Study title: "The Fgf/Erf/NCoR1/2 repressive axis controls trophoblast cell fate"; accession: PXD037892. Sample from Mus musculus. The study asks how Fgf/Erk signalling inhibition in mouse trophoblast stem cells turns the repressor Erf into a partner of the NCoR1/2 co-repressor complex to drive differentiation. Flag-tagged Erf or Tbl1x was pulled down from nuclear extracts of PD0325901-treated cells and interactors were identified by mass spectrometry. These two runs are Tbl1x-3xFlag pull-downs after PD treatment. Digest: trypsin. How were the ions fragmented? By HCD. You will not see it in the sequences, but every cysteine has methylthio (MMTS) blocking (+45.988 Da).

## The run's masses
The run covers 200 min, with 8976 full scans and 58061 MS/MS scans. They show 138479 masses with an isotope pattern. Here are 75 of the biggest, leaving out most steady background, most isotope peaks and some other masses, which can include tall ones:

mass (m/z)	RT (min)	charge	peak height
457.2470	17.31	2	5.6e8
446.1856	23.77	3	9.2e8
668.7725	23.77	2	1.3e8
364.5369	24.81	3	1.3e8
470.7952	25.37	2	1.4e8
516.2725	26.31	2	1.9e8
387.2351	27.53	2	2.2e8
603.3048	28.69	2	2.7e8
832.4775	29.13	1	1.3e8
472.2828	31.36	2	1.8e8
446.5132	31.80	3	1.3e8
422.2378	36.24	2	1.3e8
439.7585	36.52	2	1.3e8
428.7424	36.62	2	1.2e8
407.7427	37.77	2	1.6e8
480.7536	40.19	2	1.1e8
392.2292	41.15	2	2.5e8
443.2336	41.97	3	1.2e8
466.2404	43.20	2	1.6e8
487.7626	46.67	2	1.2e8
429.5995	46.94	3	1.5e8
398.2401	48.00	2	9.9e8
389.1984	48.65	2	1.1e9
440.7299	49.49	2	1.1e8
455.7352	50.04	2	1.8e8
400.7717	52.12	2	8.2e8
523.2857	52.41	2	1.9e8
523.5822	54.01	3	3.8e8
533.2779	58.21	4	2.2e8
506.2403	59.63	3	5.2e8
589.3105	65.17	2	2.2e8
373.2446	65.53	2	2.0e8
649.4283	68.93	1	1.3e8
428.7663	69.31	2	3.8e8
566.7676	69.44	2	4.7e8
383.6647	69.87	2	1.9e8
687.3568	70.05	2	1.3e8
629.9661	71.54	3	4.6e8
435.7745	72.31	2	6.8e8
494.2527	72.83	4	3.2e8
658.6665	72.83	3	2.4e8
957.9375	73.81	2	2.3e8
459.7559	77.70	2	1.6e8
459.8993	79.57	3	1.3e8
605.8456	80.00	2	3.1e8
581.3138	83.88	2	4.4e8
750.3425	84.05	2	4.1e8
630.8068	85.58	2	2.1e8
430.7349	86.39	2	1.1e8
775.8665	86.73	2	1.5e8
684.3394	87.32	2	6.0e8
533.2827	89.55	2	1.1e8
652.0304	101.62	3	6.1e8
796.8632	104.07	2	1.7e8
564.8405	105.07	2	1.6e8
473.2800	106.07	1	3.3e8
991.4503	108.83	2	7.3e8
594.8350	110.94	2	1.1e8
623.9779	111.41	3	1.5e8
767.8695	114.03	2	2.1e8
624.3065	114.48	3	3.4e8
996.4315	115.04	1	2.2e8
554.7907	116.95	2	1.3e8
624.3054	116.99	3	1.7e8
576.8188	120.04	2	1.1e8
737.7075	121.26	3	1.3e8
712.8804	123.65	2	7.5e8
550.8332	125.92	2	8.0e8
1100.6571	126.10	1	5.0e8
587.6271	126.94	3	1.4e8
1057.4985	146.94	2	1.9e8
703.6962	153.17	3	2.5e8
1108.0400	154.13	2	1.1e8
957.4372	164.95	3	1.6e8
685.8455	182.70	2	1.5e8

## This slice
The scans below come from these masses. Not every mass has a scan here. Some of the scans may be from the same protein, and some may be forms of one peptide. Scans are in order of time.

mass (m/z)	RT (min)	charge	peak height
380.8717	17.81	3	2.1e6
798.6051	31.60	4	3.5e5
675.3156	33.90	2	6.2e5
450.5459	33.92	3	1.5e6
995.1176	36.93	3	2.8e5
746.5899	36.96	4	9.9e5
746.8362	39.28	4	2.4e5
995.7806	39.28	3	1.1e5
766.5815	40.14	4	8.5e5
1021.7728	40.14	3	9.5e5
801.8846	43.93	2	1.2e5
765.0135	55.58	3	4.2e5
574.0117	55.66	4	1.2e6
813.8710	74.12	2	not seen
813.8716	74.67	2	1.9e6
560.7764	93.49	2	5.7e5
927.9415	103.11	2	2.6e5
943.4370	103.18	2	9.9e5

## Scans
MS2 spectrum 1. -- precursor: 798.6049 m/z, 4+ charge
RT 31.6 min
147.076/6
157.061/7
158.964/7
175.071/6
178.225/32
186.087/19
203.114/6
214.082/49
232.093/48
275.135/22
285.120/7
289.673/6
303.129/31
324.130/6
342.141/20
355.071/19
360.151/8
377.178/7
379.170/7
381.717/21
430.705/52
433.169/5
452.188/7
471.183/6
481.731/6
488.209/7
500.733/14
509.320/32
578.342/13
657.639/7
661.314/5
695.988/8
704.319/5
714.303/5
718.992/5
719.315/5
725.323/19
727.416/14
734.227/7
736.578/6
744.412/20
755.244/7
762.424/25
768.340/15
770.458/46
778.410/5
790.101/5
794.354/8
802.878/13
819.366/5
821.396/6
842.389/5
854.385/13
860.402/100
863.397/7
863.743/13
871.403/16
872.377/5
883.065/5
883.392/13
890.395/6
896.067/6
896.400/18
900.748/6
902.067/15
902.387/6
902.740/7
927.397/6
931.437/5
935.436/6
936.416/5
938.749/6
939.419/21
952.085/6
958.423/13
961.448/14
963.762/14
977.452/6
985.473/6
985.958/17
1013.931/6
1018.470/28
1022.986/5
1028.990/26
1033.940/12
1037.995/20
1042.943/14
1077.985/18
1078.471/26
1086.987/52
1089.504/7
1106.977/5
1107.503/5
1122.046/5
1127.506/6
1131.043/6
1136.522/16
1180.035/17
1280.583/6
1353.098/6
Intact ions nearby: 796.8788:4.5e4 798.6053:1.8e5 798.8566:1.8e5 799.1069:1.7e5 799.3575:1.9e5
Annotated peaks: a2+ (147.076), b2-H2O+ (157.061), b2+ (175.071), int. GQ (186.087), b3-H2O+ (214.082), b3+ (232.093), a4+ (275.135), b4-H2O+ (285.120), y5-H3PO4++ (289.673), b4+ (303.129), b5-H2O+ (342.141), b5+ (360.151), y7-H3PO4++ (381.717), y7++ (430.705), b6-NH3+ (471.183), b6+ (488.209), y9-H2O++ (500.733), y4+ (509.320), y5-H3PO4+ (578.342), y20+++ (657.639), y21+++ (695.988), y7-H3PO4+ (762.424), p-NH3++++ (794.354), y16++ (802.878), y7-H2O+ (842.389), y7+ (860.402), y17++ (871.403), b20++ (872.377), y27+++ (883.065), y27+++ iso1 (883.392), y28+++ (902.067), b21-H2O++ (927.397), y19++ (935.436), b21++ (936.416), y8+ (961.448), y30+++ (963.762), y20-NH3++ (977.452), y20++ (985.958), y9+ (1018.470), y22-H3PO4++ (1037.995), b24-H2O++ (1042.943), y22-H2O++ (1077.985), b25-H2O++ (1078.471), y22++ (1086.987), y10+ (1089.504), b26-H2O++ (1106.977), y23-H2O++ (1127.506), y24-H3PO4++ (1131.043), y23++ (1136.522), y24++ (1180.035), y26++ (1280.583)
Possible identities:
#1 SSGAGQGSSNSVSDTGAHGVQGSSAGTPSS(+79.97)PHKK | 98%
Protein: Histone-lysine N-methyltransferase SETD5 (Setd5, Q5XJV7)

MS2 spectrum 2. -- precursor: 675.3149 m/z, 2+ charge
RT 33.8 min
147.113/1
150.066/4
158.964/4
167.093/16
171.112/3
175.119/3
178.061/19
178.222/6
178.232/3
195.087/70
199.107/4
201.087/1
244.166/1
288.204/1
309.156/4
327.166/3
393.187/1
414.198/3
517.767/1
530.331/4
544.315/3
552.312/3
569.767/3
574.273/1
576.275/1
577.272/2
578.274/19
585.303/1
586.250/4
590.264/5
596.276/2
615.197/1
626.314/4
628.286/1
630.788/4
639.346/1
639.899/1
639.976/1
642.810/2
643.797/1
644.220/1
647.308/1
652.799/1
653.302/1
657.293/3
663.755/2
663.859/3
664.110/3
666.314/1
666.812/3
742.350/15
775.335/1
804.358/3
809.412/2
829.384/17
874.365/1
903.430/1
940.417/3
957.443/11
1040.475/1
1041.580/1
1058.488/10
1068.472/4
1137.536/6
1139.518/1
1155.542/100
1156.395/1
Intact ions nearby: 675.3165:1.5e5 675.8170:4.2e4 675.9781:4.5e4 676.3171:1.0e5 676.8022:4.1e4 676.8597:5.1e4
Annotated peaks: a2+ (167.093), int. PT-CO (171.112), y1+ (175.119), b2+ (195.087), int. PT (199.107), int. PTQ-H2O (309.156), int. PTQ (327.166), b4+ (393.187), int. PTQS (414.198), y10++ (578.274), b6-H2O+ (590.264), p-H2O++ (666.314), y6+ (742.350), y7+ (829.384), y8-NH3+ (940.417), y8+ (957.443), y9-H2O+ (1040.475), y9+ (1058.488), y10-H2O+ (1137.536), y10+ (1155.542)
Possible identities:
#1 GHPTQSPGYSYR | 99%
Protein: Histone-lysine N-methyltransferase SETD5 (Setd5, Q5XJV7)

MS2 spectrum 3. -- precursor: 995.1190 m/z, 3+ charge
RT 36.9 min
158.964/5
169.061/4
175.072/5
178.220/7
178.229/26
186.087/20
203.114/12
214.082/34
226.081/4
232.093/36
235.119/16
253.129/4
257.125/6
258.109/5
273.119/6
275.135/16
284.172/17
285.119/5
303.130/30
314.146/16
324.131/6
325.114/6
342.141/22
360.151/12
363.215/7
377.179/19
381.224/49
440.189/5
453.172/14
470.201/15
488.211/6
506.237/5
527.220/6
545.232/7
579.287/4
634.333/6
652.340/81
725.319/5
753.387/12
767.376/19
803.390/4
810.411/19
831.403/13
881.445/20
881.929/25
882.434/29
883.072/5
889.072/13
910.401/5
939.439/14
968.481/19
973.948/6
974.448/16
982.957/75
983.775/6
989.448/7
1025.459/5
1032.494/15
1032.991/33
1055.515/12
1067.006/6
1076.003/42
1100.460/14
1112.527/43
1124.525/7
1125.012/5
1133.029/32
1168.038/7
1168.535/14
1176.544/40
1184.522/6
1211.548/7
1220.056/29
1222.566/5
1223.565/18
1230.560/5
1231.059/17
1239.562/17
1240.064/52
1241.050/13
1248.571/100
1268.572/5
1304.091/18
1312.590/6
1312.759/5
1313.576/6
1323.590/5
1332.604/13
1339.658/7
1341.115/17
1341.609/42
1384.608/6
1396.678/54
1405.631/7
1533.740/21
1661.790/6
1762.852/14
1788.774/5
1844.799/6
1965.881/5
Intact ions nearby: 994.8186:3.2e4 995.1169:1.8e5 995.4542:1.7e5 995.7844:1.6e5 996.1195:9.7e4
Relative to scan 1, the neutral mass is about 208.06 Da lighter. The peaks in common include that scan's b2+, b3+, b4+, b5+ and b6+. Moved by the same mass, divided by the ion's charge: scan 1's y7+ to 652.340 (y6+ here), y8+ to 753.387 (y7+ here), y9+ to 810.411 (y8+ here), y10+ to 881.445 (y9+ here), y17++ to 767.376 (y16++ here).
Annotated peaks: b2+ (175.072), int. GQ (186.087), b3-H2O+ (214.082), b3+ (232.093), int. PH (235.119), int. AGQ (257.125), int. QGS (273.119), a4+ (275.135), y2+ (284.172), b4-H2O+ (285.119), b4+ (303.130), int. GAGQ (314.146), b5-H2O+ (342.141), b5+ (360.151), y3-H2O+ (363.215), y3+ (381.224), b6-H2O+ (470.201), b6+ (488.211), int. PSSPH (506.237), b7-H2O+ (527.220), b7+ (545.232), y6-H2O+ (634.333), y6+ (652.340), y7+ (753.387), y16++ (767.376), y8+ (810.411), y18++ (831.403), y9+ (881.445), y19++ (881.929), y19++ iso1 (882.434), y20++ (939.439), y10+ (968.481), y21-H2O++ (973.948), y21-NH3++ (974.448), y21++ (982.957), p-NH3+++ (989.448), y22++ (1032.494), y22++ iso1 (1032.991), y11+ (1055.515), y23-H2O++ (1067.006), y23++ (1076.003), y12+ (1112.527), y24-NH3++ (1124.525), y24++ (1133.029), y25-NH3++ (1168.038), y25-NH3++ iso1 (1168.535), y25++ (1176.544), y26-NH3++ (1211.548), y26++ (1220.056), y13-NH3+ (1223.565), y27-H2O++ (1239.562), y27-NH3++ (1240.064), y27++ (1248.571), y28-NH3++ (1304.091), y28++ (1312.590), y29-NH3++ (1332.604), y14+ (1339.658), y29++ (1341.115), y29++ iso1 (1341.609), y15+ (1396.678), y16+ (1533.740), y18+ (1661.790), y19+ (1762.852)
Possible identities:
#1 SSGAGQGSSNSVSDTGAHGVQGSSAGTPSSPHK | 99%
Protein: Histone-lysine N-methyltransferase SETD5 (Setd5, Q5XJV7)

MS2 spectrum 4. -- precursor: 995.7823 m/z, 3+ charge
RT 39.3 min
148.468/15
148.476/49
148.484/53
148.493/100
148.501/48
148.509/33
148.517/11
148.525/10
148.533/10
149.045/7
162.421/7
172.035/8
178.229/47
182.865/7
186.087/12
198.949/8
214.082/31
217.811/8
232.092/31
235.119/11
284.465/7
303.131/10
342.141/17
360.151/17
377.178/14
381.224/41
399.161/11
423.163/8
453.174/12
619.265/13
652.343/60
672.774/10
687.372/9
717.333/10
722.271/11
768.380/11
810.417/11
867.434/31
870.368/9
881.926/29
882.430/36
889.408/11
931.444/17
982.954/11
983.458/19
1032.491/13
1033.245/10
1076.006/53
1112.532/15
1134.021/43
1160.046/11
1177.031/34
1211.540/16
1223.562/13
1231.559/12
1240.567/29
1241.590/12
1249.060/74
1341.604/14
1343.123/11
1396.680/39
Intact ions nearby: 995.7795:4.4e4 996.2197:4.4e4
Annotated peaks: int. GQ (186.087), b3-H2O+ (214.082), b3+ (232.092), int. PH (235.119), b4+ (303.131), b5-H2O+ (342.141), b5+ (360.151), y3+ (381.224), y6+ (652.343), y8+ (810.417), y19++ (881.926), y19++ iso1 (882.430), y21++ (982.954), y21++ iso1 (983.458), y22++ (1032.491), y23++ (1076.006), y12+ (1112.532), y25++ (1177.031), y26-H2O++ (1211.540), y13-NH3+ (1223.562), y27++ (1249.060), y29++ (1341.604), y15+ (1396.680)
Possible identities:
#1 SSGAGQGSSN(+0.98)SVSDTGAHGVQGSSAGTPSSPHK selected as M+1 | 90%
Protein: Histone-lysine N-methyltransferase SETD5 (Setd5, Q5XJV7)

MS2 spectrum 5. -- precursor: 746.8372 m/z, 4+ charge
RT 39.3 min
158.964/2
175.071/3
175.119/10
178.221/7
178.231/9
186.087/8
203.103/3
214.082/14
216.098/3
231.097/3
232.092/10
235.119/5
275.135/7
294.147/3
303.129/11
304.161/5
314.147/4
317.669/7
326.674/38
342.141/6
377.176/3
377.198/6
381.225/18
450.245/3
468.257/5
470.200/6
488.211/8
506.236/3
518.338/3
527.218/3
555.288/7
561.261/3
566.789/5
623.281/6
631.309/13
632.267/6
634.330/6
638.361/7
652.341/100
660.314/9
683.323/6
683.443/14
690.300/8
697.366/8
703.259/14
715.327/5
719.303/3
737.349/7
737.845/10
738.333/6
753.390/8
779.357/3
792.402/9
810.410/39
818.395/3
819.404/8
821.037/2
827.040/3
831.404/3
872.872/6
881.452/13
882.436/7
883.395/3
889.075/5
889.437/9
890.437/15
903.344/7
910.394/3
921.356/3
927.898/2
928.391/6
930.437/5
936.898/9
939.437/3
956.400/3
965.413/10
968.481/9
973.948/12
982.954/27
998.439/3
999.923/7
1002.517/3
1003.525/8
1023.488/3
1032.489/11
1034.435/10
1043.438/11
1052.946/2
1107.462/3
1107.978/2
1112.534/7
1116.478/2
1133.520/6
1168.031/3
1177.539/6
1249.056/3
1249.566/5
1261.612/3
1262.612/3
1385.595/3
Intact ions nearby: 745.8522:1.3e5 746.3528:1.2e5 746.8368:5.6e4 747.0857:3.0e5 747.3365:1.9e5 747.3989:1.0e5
Compared with scan 3, this peptide measures about 0.98 Da heavier. The peaks in common include that scan's y8+, y9+, y10+, y12+, y18++, y20++, y21++ and y22++. Shifted by that mass, divided by the ion's charge: that scan's y24++ to 1133.520, y27++ to 1249.056.
Annotated peaks: b2+ (175.071), int. GQ (186.087), b3-H2O+ (214.082), int. SGA (216.098), b3+ (232.092), int. PH (235.119), a4+ (275.135), b4+ (303.129), int. GAGQ (314.147), y6-H2O++ (317.669), y6++ (326.674), b5-H2O+ (342.141), y7++ (377.198), y3+ (381.225), y4-H2O+ (450.245), y4+ (468.257), b6-H2O+ (470.200), b6+ (488.211), int. PSSPH (506.236), b7-H2O+ (527.218), y5+ (555.288), b8+ (632.267), y6-H2O+ (634.330), y6+ (652.341), b9+ (719.303), y7+ (753.390), y8-H2O+ (792.402), y8+ (810.410), y18++ (831.404), b20++ (872.872), y9+ (881.452), b11-H2O+ (903.344), b11+ (921.356), b21-H2O++ (927.898), b21-NH3++ (928.391), y20-H2O++ (930.437), b21++ (936.898), y20++ (939.437), b22-H2O++ (956.400), b22++ (965.413), y10+ (968.481), y21-H2O++ (973.948), y21++ (982.954), b23-H2O++ (999.923), y22-H2O++ (1023.488), y22++ (1032.489), b24-H2O++ (1043.438), b13+ (1107.462), y12+ (1112.534), b26++ (1116.478), y24++ (1133.520), y25-H2O++ (1168.031), y27++ (1249.056), y27++ iso1 (1249.566)
Possible identities:
#1 SSGAGQGSSN(+0.98)SVSDTGAHGVQGSSAGTPSSPHK | 95%
Protein: Histone-lysine N-methyltransferase SETD5 (Setd5, Q5XJV7)

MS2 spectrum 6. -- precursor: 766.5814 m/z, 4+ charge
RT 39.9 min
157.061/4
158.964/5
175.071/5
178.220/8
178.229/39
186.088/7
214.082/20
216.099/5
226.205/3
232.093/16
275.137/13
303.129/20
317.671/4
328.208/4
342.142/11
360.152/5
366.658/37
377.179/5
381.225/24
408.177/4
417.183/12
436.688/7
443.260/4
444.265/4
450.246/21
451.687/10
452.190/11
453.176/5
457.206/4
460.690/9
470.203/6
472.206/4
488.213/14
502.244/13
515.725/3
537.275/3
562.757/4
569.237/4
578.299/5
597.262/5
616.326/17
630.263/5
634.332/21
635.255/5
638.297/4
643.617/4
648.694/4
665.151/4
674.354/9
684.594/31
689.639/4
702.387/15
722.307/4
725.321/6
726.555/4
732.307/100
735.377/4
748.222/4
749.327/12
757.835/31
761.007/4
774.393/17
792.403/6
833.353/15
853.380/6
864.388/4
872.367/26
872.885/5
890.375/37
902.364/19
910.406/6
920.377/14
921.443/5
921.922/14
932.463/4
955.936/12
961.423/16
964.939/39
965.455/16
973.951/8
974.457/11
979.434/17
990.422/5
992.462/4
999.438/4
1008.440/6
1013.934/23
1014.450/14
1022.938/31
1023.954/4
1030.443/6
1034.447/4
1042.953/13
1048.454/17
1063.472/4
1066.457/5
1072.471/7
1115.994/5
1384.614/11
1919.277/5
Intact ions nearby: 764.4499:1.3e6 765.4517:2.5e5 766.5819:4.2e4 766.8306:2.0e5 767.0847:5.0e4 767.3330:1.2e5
Against scan 3, the neutral mass is about 79.96 Da heavier. The peaks in common include scan 3's b2+, b3+, b4+, b5+, b6+ and y3+. Shifted by that mass, divided by the ion's charge: that scan's y6+ to 732.307, y8+ to 890.375, y9+ to 961.423, y10+ to 1048.454, y19++ to 921.922.
Annotated peaks: b2-H2O+ (157.061), b2+ (175.071), int. GQ (186.088), b3-H2O+ (214.082), int. SGA (216.099), b3+ (232.093), a4+ (275.137), b4+ (303.129), y6-H3PO4++ (317.671), b5-H2O+ (342.142), b5+ (360.152), y6++ (366.658), y3+ (381.225), y7-H2O++ (408.177), y7++ (417.183), y8-H2O++ (436.688), y4-H3PO4+ (450.246), b6-H2O+ (470.203), y9-H2O++ (472.206), b6+ (488.213), y10-H2O++ (515.725), y5-H3PO4+ (537.275), y6-H3PO4+ (634.332), y5+ (635.255), y6+ (732.307), y7-H3PO4+ (735.377), y8-H3PO4+ (792.403), b10+ (833.353), b20++ (872.367), y8+ (890.375), b11-H2O+ (902.364), b11+ (920.377), y19++ (921.922), y9+ (961.423), b22++ (964.939), y21-H3PO4++ (973.951), y21-H3PO4++ iso1 (974.457), y20++ (979.434), b23-H2O++ (999.438), b23++ (1008.440), y21-H2O++ (1013.934), y21++ (1022.938), y10-H2O+ (1030.443), b24-H2O++ (1042.953), y10+ (1048.454), y22-H2O++ (1063.472), y22++ (1072.471), b26++ (1115.994)
Possible identities:
#1 SSGAGQGSSNSVSDTGAHGVQGSSAGTPSS(+79.97)PHK | 95%
Protein: Histone-lysine N-methyltransferase SETD5 (Setd5, Q5XJV7)

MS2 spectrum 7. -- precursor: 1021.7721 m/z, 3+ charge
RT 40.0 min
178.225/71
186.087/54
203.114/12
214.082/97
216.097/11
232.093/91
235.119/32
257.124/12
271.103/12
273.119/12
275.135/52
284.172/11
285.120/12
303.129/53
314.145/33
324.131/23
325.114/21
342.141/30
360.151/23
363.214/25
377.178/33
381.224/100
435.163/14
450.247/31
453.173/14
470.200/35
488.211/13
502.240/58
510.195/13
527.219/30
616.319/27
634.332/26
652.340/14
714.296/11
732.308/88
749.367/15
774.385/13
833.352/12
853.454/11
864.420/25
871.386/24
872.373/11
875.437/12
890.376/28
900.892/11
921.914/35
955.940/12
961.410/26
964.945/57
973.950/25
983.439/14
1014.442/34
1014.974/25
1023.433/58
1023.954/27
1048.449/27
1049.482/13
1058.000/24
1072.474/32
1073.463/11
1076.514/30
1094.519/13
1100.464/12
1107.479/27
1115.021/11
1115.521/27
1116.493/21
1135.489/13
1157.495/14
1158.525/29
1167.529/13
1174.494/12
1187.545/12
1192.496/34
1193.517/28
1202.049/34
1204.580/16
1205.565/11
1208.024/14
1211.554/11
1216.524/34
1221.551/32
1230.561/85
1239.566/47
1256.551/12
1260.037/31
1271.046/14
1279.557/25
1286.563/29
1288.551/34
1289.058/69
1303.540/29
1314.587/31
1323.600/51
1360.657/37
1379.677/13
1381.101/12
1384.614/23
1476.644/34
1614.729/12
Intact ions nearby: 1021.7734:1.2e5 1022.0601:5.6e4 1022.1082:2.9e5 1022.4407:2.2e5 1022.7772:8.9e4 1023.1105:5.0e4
The same neutral mass as scan 6, in a different charge state and at about the same time. The peaks in common include scan 6's b20++, y3+, y6+, y8+, y9+, y10+, y19++ and y22++.
Annotated peaks: int. GQ (186.087), b3-H2O+ (214.082), int. SGA (216.097), b3+ (232.093), int. PH (235.119), int. AGQ (257.124), int. QGS (273.119), a4+ (275.135), y2+ (284.172), b4-H2O+ (285.120), b4+ (303.129), int. GAGQ (314.145), b5-H2O+ (342.141), b5+ (360.151), y3-H2O+ (363.214), y3+ (381.224), y4-H3PO4+ (450.247), b6-H2O+ (470.200), b6+ (488.211), b7-H2O+ (527.219), y6-H3PO4+ (634.332), y6-H2O+ (714.296), y6+ (732.308), y18++ (871.386), b20++ (872.373), y8+ (890.376), y19++ (921.914), y9+ (961.410), y21-H3PO4++ (973.950), y10+ (1048.449), y22++ (1072.474), y12-H3PO4+ (1094.519), b26-NH3++ (1107.479), y11+ (1135.489), b27-H2O++ (1157.495), y25-H3PO4++ (1167.529), y12-H2O+ (1174.494), y12+ (1192.496), y25-NH3++ (1208.024), y25++ (1216.524), y27-H3PO4++ (1239.566), y26++ (1260.037), y27-H2O++ (1279.557), y27++ (1288.551), y27++ iso1 (1289.058), y13-NH3+ (1303.540), y29++ (1381.101), y15+ (1476.644)
Possible identities:
#1 SSGAGQGSSNSVSDTGAHGVQGSSAGTPSS(+79.97)PHK | 98%
Protein: Histone-lysine N-methyltransferase SETD5 (Setd5, Q5XJV7)

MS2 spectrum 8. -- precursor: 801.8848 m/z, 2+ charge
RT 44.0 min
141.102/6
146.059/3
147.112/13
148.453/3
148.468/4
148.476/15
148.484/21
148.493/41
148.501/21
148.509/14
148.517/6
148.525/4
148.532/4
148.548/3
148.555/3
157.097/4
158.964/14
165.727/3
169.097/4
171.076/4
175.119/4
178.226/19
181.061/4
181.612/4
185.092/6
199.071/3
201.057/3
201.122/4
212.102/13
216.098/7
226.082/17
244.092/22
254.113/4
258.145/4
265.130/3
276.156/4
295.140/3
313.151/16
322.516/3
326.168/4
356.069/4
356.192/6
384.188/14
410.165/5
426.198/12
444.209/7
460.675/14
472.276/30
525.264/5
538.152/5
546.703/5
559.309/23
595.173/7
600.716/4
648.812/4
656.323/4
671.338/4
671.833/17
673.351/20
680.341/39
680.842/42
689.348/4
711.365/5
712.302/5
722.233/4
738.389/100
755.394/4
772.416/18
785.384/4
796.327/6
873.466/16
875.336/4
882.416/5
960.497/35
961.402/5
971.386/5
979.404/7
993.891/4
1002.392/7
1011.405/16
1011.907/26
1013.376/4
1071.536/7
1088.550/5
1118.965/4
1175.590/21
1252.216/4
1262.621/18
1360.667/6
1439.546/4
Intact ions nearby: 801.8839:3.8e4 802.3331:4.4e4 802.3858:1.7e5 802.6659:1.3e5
Annotated peaks: y1+ (147.112), a2+ (216.098), b2-H2O+ (226.082), b2+ (244.092), y2-H2O+ (258.145), y2+ (276.156), a3+ (313.151), int. PVE (326.168), b4-H2O+ (410.165), y4+ (472.276), y5+ (559.309), y6-NH3+ (656.323), y13-H2O++ (671.338), y13-NH3++ (671.833), y6+ (673.351), y13++ (680.341), y13++ iso1 (680.842), y7-NH3+ (755.394), y7+ (772.416), y8+ (873.466), y9+ (960.497), y10-NH3+ (1071.536), y10+ (1088.550), y11+ (1175.590), y12+ (1262.621)
Possible identities:
#1 ENPSSQSTVNSPVEK | 99%
Protein: Meiosis regulator and mRNA stability factor 1 (Marf1, Q8BJ34)

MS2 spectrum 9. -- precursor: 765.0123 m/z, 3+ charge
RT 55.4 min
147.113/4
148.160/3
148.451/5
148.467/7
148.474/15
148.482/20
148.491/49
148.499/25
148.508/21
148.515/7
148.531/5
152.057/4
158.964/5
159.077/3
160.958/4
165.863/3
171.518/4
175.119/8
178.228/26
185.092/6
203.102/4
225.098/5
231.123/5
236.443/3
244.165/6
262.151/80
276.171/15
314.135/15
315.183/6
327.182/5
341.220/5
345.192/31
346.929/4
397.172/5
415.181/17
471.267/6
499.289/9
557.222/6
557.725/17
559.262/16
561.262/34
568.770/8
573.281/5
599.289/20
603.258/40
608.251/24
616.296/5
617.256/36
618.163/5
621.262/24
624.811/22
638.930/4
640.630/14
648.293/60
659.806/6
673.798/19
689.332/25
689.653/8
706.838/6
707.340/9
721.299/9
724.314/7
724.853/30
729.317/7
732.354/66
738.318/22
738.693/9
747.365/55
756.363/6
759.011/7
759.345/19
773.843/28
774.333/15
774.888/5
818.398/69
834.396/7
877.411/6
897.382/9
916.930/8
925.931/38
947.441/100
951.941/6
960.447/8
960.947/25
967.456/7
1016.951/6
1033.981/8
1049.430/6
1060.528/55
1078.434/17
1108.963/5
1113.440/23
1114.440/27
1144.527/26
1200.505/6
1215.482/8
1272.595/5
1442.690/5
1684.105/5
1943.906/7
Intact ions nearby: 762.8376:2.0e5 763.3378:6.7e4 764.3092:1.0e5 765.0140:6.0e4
Annotated peaks: int. SA (159.077), y1+ (175.119), int. PS (185.092), int. SH (225.098), y2+ (262.151), b2+ (276.171), b3-H3PO4+ (345.192), y5+ (561.262), y11++ (599.289), b11-H2O++ (608.251), b11++ (617.256), b12-H3PO4++ (624.811), y6+ (648.293), b12++ (673.798), b13-H3PO4++ (689.332), b14-H3PO4++ (724.853), b13-H2O++ (729.317), p-H3PO4+++ (732.354), b13++ (738.318), y7+ (747.365), y15-H2O++ (756.363), p-H2O+++ (759.011), p-NH3+++ (759.345), b14++ (773.843), y8+ (818.398), y17++ (877.411), y18-H2O++ (916.930), y18++ (925.931), y9+ (947.441), y19-H3PO4++ (960.447), b19-H3PO4++ (967.456), y20-H3PO4++ (1033.981), y10+ (1060.528), b10-H2O+ (1078.434), b11-H2O+ (1215.482), y14+ (1442.690)
Possible identities:
#1 KFS(+79.97)PSHSSASHLEAVSPSDSR | 95%
Protein: Histone-lysine N-methyltransferase SETD5 (Setd5, Q5XJV7)

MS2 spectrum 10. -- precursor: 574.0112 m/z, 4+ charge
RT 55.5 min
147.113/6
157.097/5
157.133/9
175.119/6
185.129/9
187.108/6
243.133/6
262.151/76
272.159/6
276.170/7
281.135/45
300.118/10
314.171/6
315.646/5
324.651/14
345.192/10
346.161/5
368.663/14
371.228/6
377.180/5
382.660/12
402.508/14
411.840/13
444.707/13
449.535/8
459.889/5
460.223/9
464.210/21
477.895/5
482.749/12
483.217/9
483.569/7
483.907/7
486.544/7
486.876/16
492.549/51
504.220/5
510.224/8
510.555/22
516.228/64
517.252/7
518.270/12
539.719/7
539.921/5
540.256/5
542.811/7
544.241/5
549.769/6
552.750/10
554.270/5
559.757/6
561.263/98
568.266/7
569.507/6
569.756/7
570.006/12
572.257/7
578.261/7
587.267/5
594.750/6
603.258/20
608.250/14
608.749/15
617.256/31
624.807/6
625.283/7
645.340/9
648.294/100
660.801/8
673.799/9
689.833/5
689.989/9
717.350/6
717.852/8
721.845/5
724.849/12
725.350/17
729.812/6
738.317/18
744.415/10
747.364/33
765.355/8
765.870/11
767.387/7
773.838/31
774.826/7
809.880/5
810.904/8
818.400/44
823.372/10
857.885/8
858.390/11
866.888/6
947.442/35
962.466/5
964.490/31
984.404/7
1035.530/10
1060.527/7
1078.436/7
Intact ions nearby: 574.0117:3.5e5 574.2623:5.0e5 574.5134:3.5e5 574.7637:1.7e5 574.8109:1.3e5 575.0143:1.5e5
Same neutral mass as scan 9, at another charge and at about the same time. The peaks in common include that scan's y1+, y2+, y5+, y6+, y7+, y8+, y9+ and y10+.
Annotated peaks: y1+ (175.119), int. VS (187.108), int. LE (243.133), y2+ (262.151), b2+ (276.170), y5++ (281.135), int. PSD (300.118), int. LEA (314.171), y6-H2O++ (315.646), y6++ (324.651), b3-H3PO4+ (345.192), y3+ (377.180), b6++ (382.660), b11+++ (411.840), b12+++ (449.535), y4+ (464.210), b13+++ (492.549), b14+++ (516.228), b10-H2O++ (539.719), y5-NH3+ (544.241), y5+ (561.263), b11-H3PO4++ (568.266), p-H2O++++ (569.507), p-NH3++++ (569.756), p-NH3++++ iso1 (570.006), b16+++ (578.261), b11-H2O++ (608.250), b11-H2O++ iso1 (608.749), b11++ (617.256), b12-H3PO4++ (624.807), y6+ (648.294), b12++ (673.799), y14++ (721.845), b14-H3PO4++ (724.849), b14-H3PO4++ iso1 (725.350), b13-NH3++ (729.812), b13++ (738.317), y7+ (747.364), y15++ (765.355), b14++ (773.838), y8+ (818.400), b15++ (823.372), b16-H2O++ (857.885), b16-H2O++ iso1 (858.390), b16++ (866.888), y9+ (947.442), y10+ (1060.527), b10-H2O+ (1078.436)
Possible identities:
#1 KFS(+79.97)PSHSSASHLEAVSPSDSR | 85%
#2 KFSPS(+79.97)HSSASHLEAVSPSDSR | 10%
The peaks do not settle the modification site.
Protein: Histone-lysine N-methyltransferase SETD5 (Setd5, Q5XJV7)

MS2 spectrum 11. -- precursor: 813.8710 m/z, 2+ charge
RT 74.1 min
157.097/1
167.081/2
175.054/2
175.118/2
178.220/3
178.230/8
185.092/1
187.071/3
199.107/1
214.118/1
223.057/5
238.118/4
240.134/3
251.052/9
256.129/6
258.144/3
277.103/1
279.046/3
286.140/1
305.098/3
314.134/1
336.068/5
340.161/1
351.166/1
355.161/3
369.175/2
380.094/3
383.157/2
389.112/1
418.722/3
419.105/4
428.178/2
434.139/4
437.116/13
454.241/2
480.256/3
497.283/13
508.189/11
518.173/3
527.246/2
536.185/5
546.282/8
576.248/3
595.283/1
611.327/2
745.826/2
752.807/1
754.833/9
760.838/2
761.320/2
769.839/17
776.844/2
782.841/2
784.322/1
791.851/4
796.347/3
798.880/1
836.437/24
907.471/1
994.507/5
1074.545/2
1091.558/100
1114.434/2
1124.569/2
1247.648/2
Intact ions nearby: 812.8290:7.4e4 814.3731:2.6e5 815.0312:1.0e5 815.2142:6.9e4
Annotated peaks: int. GV (157.097), int. PS-H2O (167.081), y1+ (175.118), int. PS (185.092), int. EG (187.071), a2+ (223.057), int. PSA-H2O (238.118), b2+ (251.052), int. PSA (256.129), int. CE (279.046), int. EGV (286.140), int. CEG (336.068), int. PQN (340.161), b3+ (380.094), y7++ (418.722), b4-H2O+ (419.105), b4+ (437.116), y8++ (454.241), y4-NH3+ (480.256), y4+ (497.283), a5+ (508.189), b5-H2O+ (518.173), b5+ (536.185), y10++ (546.282), int. PSAPQN (595.283), y5+ (611.327), y14-NH3++ (754.833), y7+ (836.437), y8+ (907.471), y9+ (994.507), y10+ (1091.558), y12+ (1247.648)
Possible identities:
#1 TCEGVPSAPQNPPQR | 99%
Protein: Histone-lysine N-methyltransferase SETD5 (Setd5, Q5XJV7)

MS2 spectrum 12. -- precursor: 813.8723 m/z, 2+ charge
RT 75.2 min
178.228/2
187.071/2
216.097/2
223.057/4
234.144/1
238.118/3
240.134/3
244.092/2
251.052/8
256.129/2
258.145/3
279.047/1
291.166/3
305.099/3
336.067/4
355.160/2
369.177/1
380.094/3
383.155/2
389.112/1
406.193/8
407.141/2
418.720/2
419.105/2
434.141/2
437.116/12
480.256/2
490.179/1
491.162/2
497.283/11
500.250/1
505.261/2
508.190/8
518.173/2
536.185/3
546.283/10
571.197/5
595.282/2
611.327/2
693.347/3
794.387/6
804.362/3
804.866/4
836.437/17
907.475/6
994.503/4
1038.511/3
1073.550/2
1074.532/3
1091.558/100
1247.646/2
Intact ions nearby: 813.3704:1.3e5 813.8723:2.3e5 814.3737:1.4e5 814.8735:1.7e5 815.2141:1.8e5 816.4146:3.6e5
The same precursor as scan 11. Recurring here: that scan's y5+, y7+, y7++, y8+, y9+, y10+, y10++ and y12+.
Annotated peaks: int. EG (187.071), a2+ (223.057), int. PSA-H2O (238.118), b2+ (251.052), int. PSA (256.129), int. CE (279.047), int. CEG (336.067), b3+ (380.094), y7++ (418.720), b4-H2O+ (419.105), b4+ (437.116), y4-NH3+ (480.256), y4+ (497.283), a5+ (508.190), b5-H2O+ (518.173), b5+ (536.185), y10++ (546.283), int. PSAPQN (595.282), y5+ (611.327), p-H2O++ (804.866), y7+ (836.437), y8+ (907.475), y9+ (994.503), y10-H2O+ (1073.550), y10-NH3+ (1074.532), y10+ (1091.558), y12+ (1247.646)
Possible identities:
#1 TCEGVPSAPQNPPQR | 99%
Protein: Histone-lysine N-methyltransferase SETD5 (Setd5, Q5XJV7)

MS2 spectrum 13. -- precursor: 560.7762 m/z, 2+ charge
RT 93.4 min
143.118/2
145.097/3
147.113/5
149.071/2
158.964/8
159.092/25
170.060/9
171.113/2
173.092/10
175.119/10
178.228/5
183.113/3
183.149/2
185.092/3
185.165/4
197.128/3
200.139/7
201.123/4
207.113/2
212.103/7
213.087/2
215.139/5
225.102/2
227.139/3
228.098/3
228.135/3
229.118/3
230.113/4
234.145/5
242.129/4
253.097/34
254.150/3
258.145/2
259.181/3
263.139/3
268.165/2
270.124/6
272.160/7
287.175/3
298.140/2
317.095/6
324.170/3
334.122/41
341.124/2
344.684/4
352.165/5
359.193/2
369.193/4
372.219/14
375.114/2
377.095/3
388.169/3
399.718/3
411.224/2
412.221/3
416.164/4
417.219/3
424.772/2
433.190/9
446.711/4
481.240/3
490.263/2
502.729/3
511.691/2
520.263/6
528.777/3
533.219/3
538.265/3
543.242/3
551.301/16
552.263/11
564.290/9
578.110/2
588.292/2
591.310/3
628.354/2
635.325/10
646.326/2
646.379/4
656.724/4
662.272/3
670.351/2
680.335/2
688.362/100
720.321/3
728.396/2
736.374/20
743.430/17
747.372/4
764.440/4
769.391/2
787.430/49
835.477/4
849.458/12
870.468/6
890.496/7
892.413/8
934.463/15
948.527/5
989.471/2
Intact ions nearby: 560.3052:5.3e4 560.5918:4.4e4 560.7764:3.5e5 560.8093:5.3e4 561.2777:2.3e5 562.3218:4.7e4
Annotated peaks: imm W (159.092), y1+ (175.119), b2-CH4SO+ (270.124), b2+ (334.122), y6++ (344.684), b3-CH4SO+ (369.193), b3+ (433.190), y4+ (490.263), p-CH4SO++ (528.777), p-NH3++ (552.263), y5+ (591.310), y6-H2O+ (670.351), y6+ (688.362), y7+ (787.430), y8-CH4SO+ (870.468), y8+ (934.463)
Possible identities:
#1 WM(+15.99)VPTSVER | 99%
Protein: Histone-lysine N-methyltransferase SETD5 (Setd5, Q5XJV7)

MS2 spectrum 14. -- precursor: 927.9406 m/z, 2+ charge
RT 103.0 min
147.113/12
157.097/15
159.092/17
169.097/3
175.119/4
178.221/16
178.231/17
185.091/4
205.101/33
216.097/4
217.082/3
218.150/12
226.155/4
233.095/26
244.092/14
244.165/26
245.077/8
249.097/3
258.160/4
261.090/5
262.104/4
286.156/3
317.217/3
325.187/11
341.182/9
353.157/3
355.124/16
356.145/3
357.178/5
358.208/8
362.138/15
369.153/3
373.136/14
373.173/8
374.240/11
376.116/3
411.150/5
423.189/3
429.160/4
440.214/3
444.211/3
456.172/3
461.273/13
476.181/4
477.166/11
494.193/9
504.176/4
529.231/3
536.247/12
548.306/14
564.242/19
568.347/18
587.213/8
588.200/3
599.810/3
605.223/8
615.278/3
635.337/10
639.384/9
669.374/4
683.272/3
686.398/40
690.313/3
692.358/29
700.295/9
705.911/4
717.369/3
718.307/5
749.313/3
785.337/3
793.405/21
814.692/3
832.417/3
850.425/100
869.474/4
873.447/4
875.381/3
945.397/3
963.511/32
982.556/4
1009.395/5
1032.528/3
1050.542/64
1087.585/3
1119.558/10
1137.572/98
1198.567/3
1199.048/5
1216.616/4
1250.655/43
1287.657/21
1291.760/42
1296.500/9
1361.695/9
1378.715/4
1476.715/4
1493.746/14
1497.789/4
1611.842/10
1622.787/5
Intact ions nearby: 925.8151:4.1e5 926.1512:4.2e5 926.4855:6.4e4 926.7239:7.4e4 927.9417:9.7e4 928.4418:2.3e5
Annotated peaks: y1+ (147.113), int. GV (157.097), a2+ (205.101), int. GTG (216.097), int. ED-CO (217.082), y2+ (218.150), b2+ (233.095), int. DQ (244.092), int. ED (245.077), int. ME (261.090), int. SSS (262.104), y3+ (317.217), int. EDQ-H2O (355.124), int. DQL (357.178), b3+ (362.138), int. EDQ (373.136), y4+ (374.240), int. MED (376.116), int. DQLS (444.211), y5+ (461.273), b4+ (477.166), int. MEDQ (504.176), y6+ (548.306), b5-H2O+ (587.213), b5-NH3+ (588.200), b5+ (605.223), y7+ (635.337), a6+ (690.313), y8+ (692.358), b6-H2O+ (700.295), b6+ (718.307), y9+ (793.405), y10-H2O+ (832.417), y10+ (850.425), y11+ (963.511), y12-H2O+ (1032.528), y12+ (1050.542), y13-H2O+ (1119.558), y13+ (1137.572), y14+ (1250.655), y15-NH3+ (1361.695), y15+ (1378.715), y16-NH3+ (1476.715), y16+ (1493.746), y17+ (1622.787)
Possible identities:
#1 TMEDQLSSLGTGSSSGVAK | 99%
Protein: E2F-associated phosphoprotein (Eapp, Q5BU09)

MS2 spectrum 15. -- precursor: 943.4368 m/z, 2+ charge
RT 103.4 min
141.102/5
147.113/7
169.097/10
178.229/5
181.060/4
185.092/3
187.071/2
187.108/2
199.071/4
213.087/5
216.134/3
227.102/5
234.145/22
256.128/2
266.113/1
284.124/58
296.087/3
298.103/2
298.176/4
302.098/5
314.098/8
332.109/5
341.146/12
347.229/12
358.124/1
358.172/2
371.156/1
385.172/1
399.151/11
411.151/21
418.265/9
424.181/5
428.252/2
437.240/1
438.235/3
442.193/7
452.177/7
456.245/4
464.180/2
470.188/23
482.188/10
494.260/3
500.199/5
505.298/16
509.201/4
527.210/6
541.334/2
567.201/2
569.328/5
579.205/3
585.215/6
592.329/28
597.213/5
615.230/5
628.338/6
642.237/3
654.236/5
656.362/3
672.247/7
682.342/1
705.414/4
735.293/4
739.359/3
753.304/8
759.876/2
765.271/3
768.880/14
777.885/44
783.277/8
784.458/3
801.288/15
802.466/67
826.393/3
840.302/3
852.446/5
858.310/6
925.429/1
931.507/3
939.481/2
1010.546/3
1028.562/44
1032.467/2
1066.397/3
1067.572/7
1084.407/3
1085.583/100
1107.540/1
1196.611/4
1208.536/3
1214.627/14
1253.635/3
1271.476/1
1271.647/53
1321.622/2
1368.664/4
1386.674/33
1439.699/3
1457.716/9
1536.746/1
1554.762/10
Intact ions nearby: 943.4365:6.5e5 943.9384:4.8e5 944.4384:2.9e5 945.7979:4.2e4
Annotated peaks: int. PA-CO (141.102), y1+ (147.113), int. PA (169.097), int. DP-CO (185.092), int. AD (187.071), b2-H2O+ (199.071), int. DP (213.087), y2-H2O+ (216.134), int. PE (227.102), y2+ (234.145), int. DPA (284.124), int. PLS (298.176), int. DGE (302.098), b3-H2O+ (314.098), b3+ (332.109), int. PADG (341.146), y3+ (347.229), int. SDPA (371.156), int. DPAD (399.151), b4-H2O+ (411.151), y4+ (418.265), int. PEPL (437.240), int. PLSSA (456.245), int. PADGE (470.188), b5-H2O+ (482.188), b5+ (500.199), y5+ (505.298), int. PADGEG (527.210), int. PLSSAL (569.328), y6+ (592.329), b6-H2O+ (597.213), b6+ (615.230), b7-H2O+ (654.236), b7+ (672.247), y7+ (705.414), y16-H2O++ (768.880), y16++ (777.885), b8-H2O+ (783.277), y8-H2O+ (784.458), b8+ (801.288), y8+ (802.466), y17-H2O++ (826.393), b9-H2O+ (840.302), b9+ (858.310), y9+ (931.507), y10-H2O+ (1010.546), y10+ (1028.562), b11-H2O+ (1066.397), y11-H2O+ (1067.572), b11+ (1084.407), y11+ (1085.583), y12-H2O+ (1196.611), y12+ (1214.627), y13-H2O+ (1253.635), y13+ (1271.647), y14-H2O+ (1368.664), y14+ (1386.674), y15-H2O+ (1439.699), y15+ (1457.716), y16-H2O+ (1536.746), y16+ (1554.762)
Possible identities:
#1 ESDPADGEGPEPLSSALSK | 99%
Protein: Histone-lysine N-methyltransferase SETD5 (Setd5, Q5XJV7)

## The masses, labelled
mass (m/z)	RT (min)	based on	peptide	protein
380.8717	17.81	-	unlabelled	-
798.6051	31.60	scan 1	SSGAGQGSSNSVSDTGAHGVQGSSAGTPSS(+79.97)PHKK	Setd5
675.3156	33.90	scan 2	GHPTQSPGYSYR	Setd5
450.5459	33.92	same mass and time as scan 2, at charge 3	GHPTQSPGYSYR	Setd5
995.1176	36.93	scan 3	SSGAGQGSSNSVSDTGAHGVQGSSAGTPSSPHK	Setd5
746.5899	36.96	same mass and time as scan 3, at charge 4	SSGAGQGSSNSVSDTGAHGVQGSSAGTPSSPHK	Setd5
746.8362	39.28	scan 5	SSGAGQGSSN(+0.98)SVSDTGAHGVQGSSAGTPSSPHK	Setd5
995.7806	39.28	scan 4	SSGAGQGSSN(+0.98)SVSDTGAHGVQGSSAGTPSSPHK selected as M+1	Setd5
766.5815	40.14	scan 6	SSGAGQGSSNSVSDTGAHGVQGSSAGTPSS(+79.97)PHK	Setd5
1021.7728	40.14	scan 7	SSGAGQGSSNSVSDTGAHGVQGSSAGTPSS(+79.97)PHK	Setd5
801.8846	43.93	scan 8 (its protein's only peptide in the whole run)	ENPSSQSTVNSPVEK	Marf1 (rests on one peptide)
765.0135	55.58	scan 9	KFS(+79.97)PSHSSASHLEAVSPSDSR	Setd5
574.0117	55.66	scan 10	KFS(+79.97)PSHSSASHLEAVSPSDSR (site uncertain)	Setd5
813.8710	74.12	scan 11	TCEGVPSAPQNPPQR	Setd5
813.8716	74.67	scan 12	TCEGVPSAPQNPPQR	Setd5
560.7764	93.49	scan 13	WM(+15.99)VPTSVER	Setd5
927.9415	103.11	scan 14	TMEDQLSSLGTGSSSGVAK	Eapp
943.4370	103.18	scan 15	ESDPADGEGPEPLSSALSK	Setd5

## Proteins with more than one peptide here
- Scans 1, 2, 3, 4, 5, 6, 7, 9, 10, 11, 12, 13 and 15: 7 peptides of Histone-lysine N-methyltransferase SETD5 (Setd5, Q5XJV7). These scans cover residues 1049-1063, 1095-1148, 1165-1173, 1208-1226 and 1263-1274 of its 1441 residues.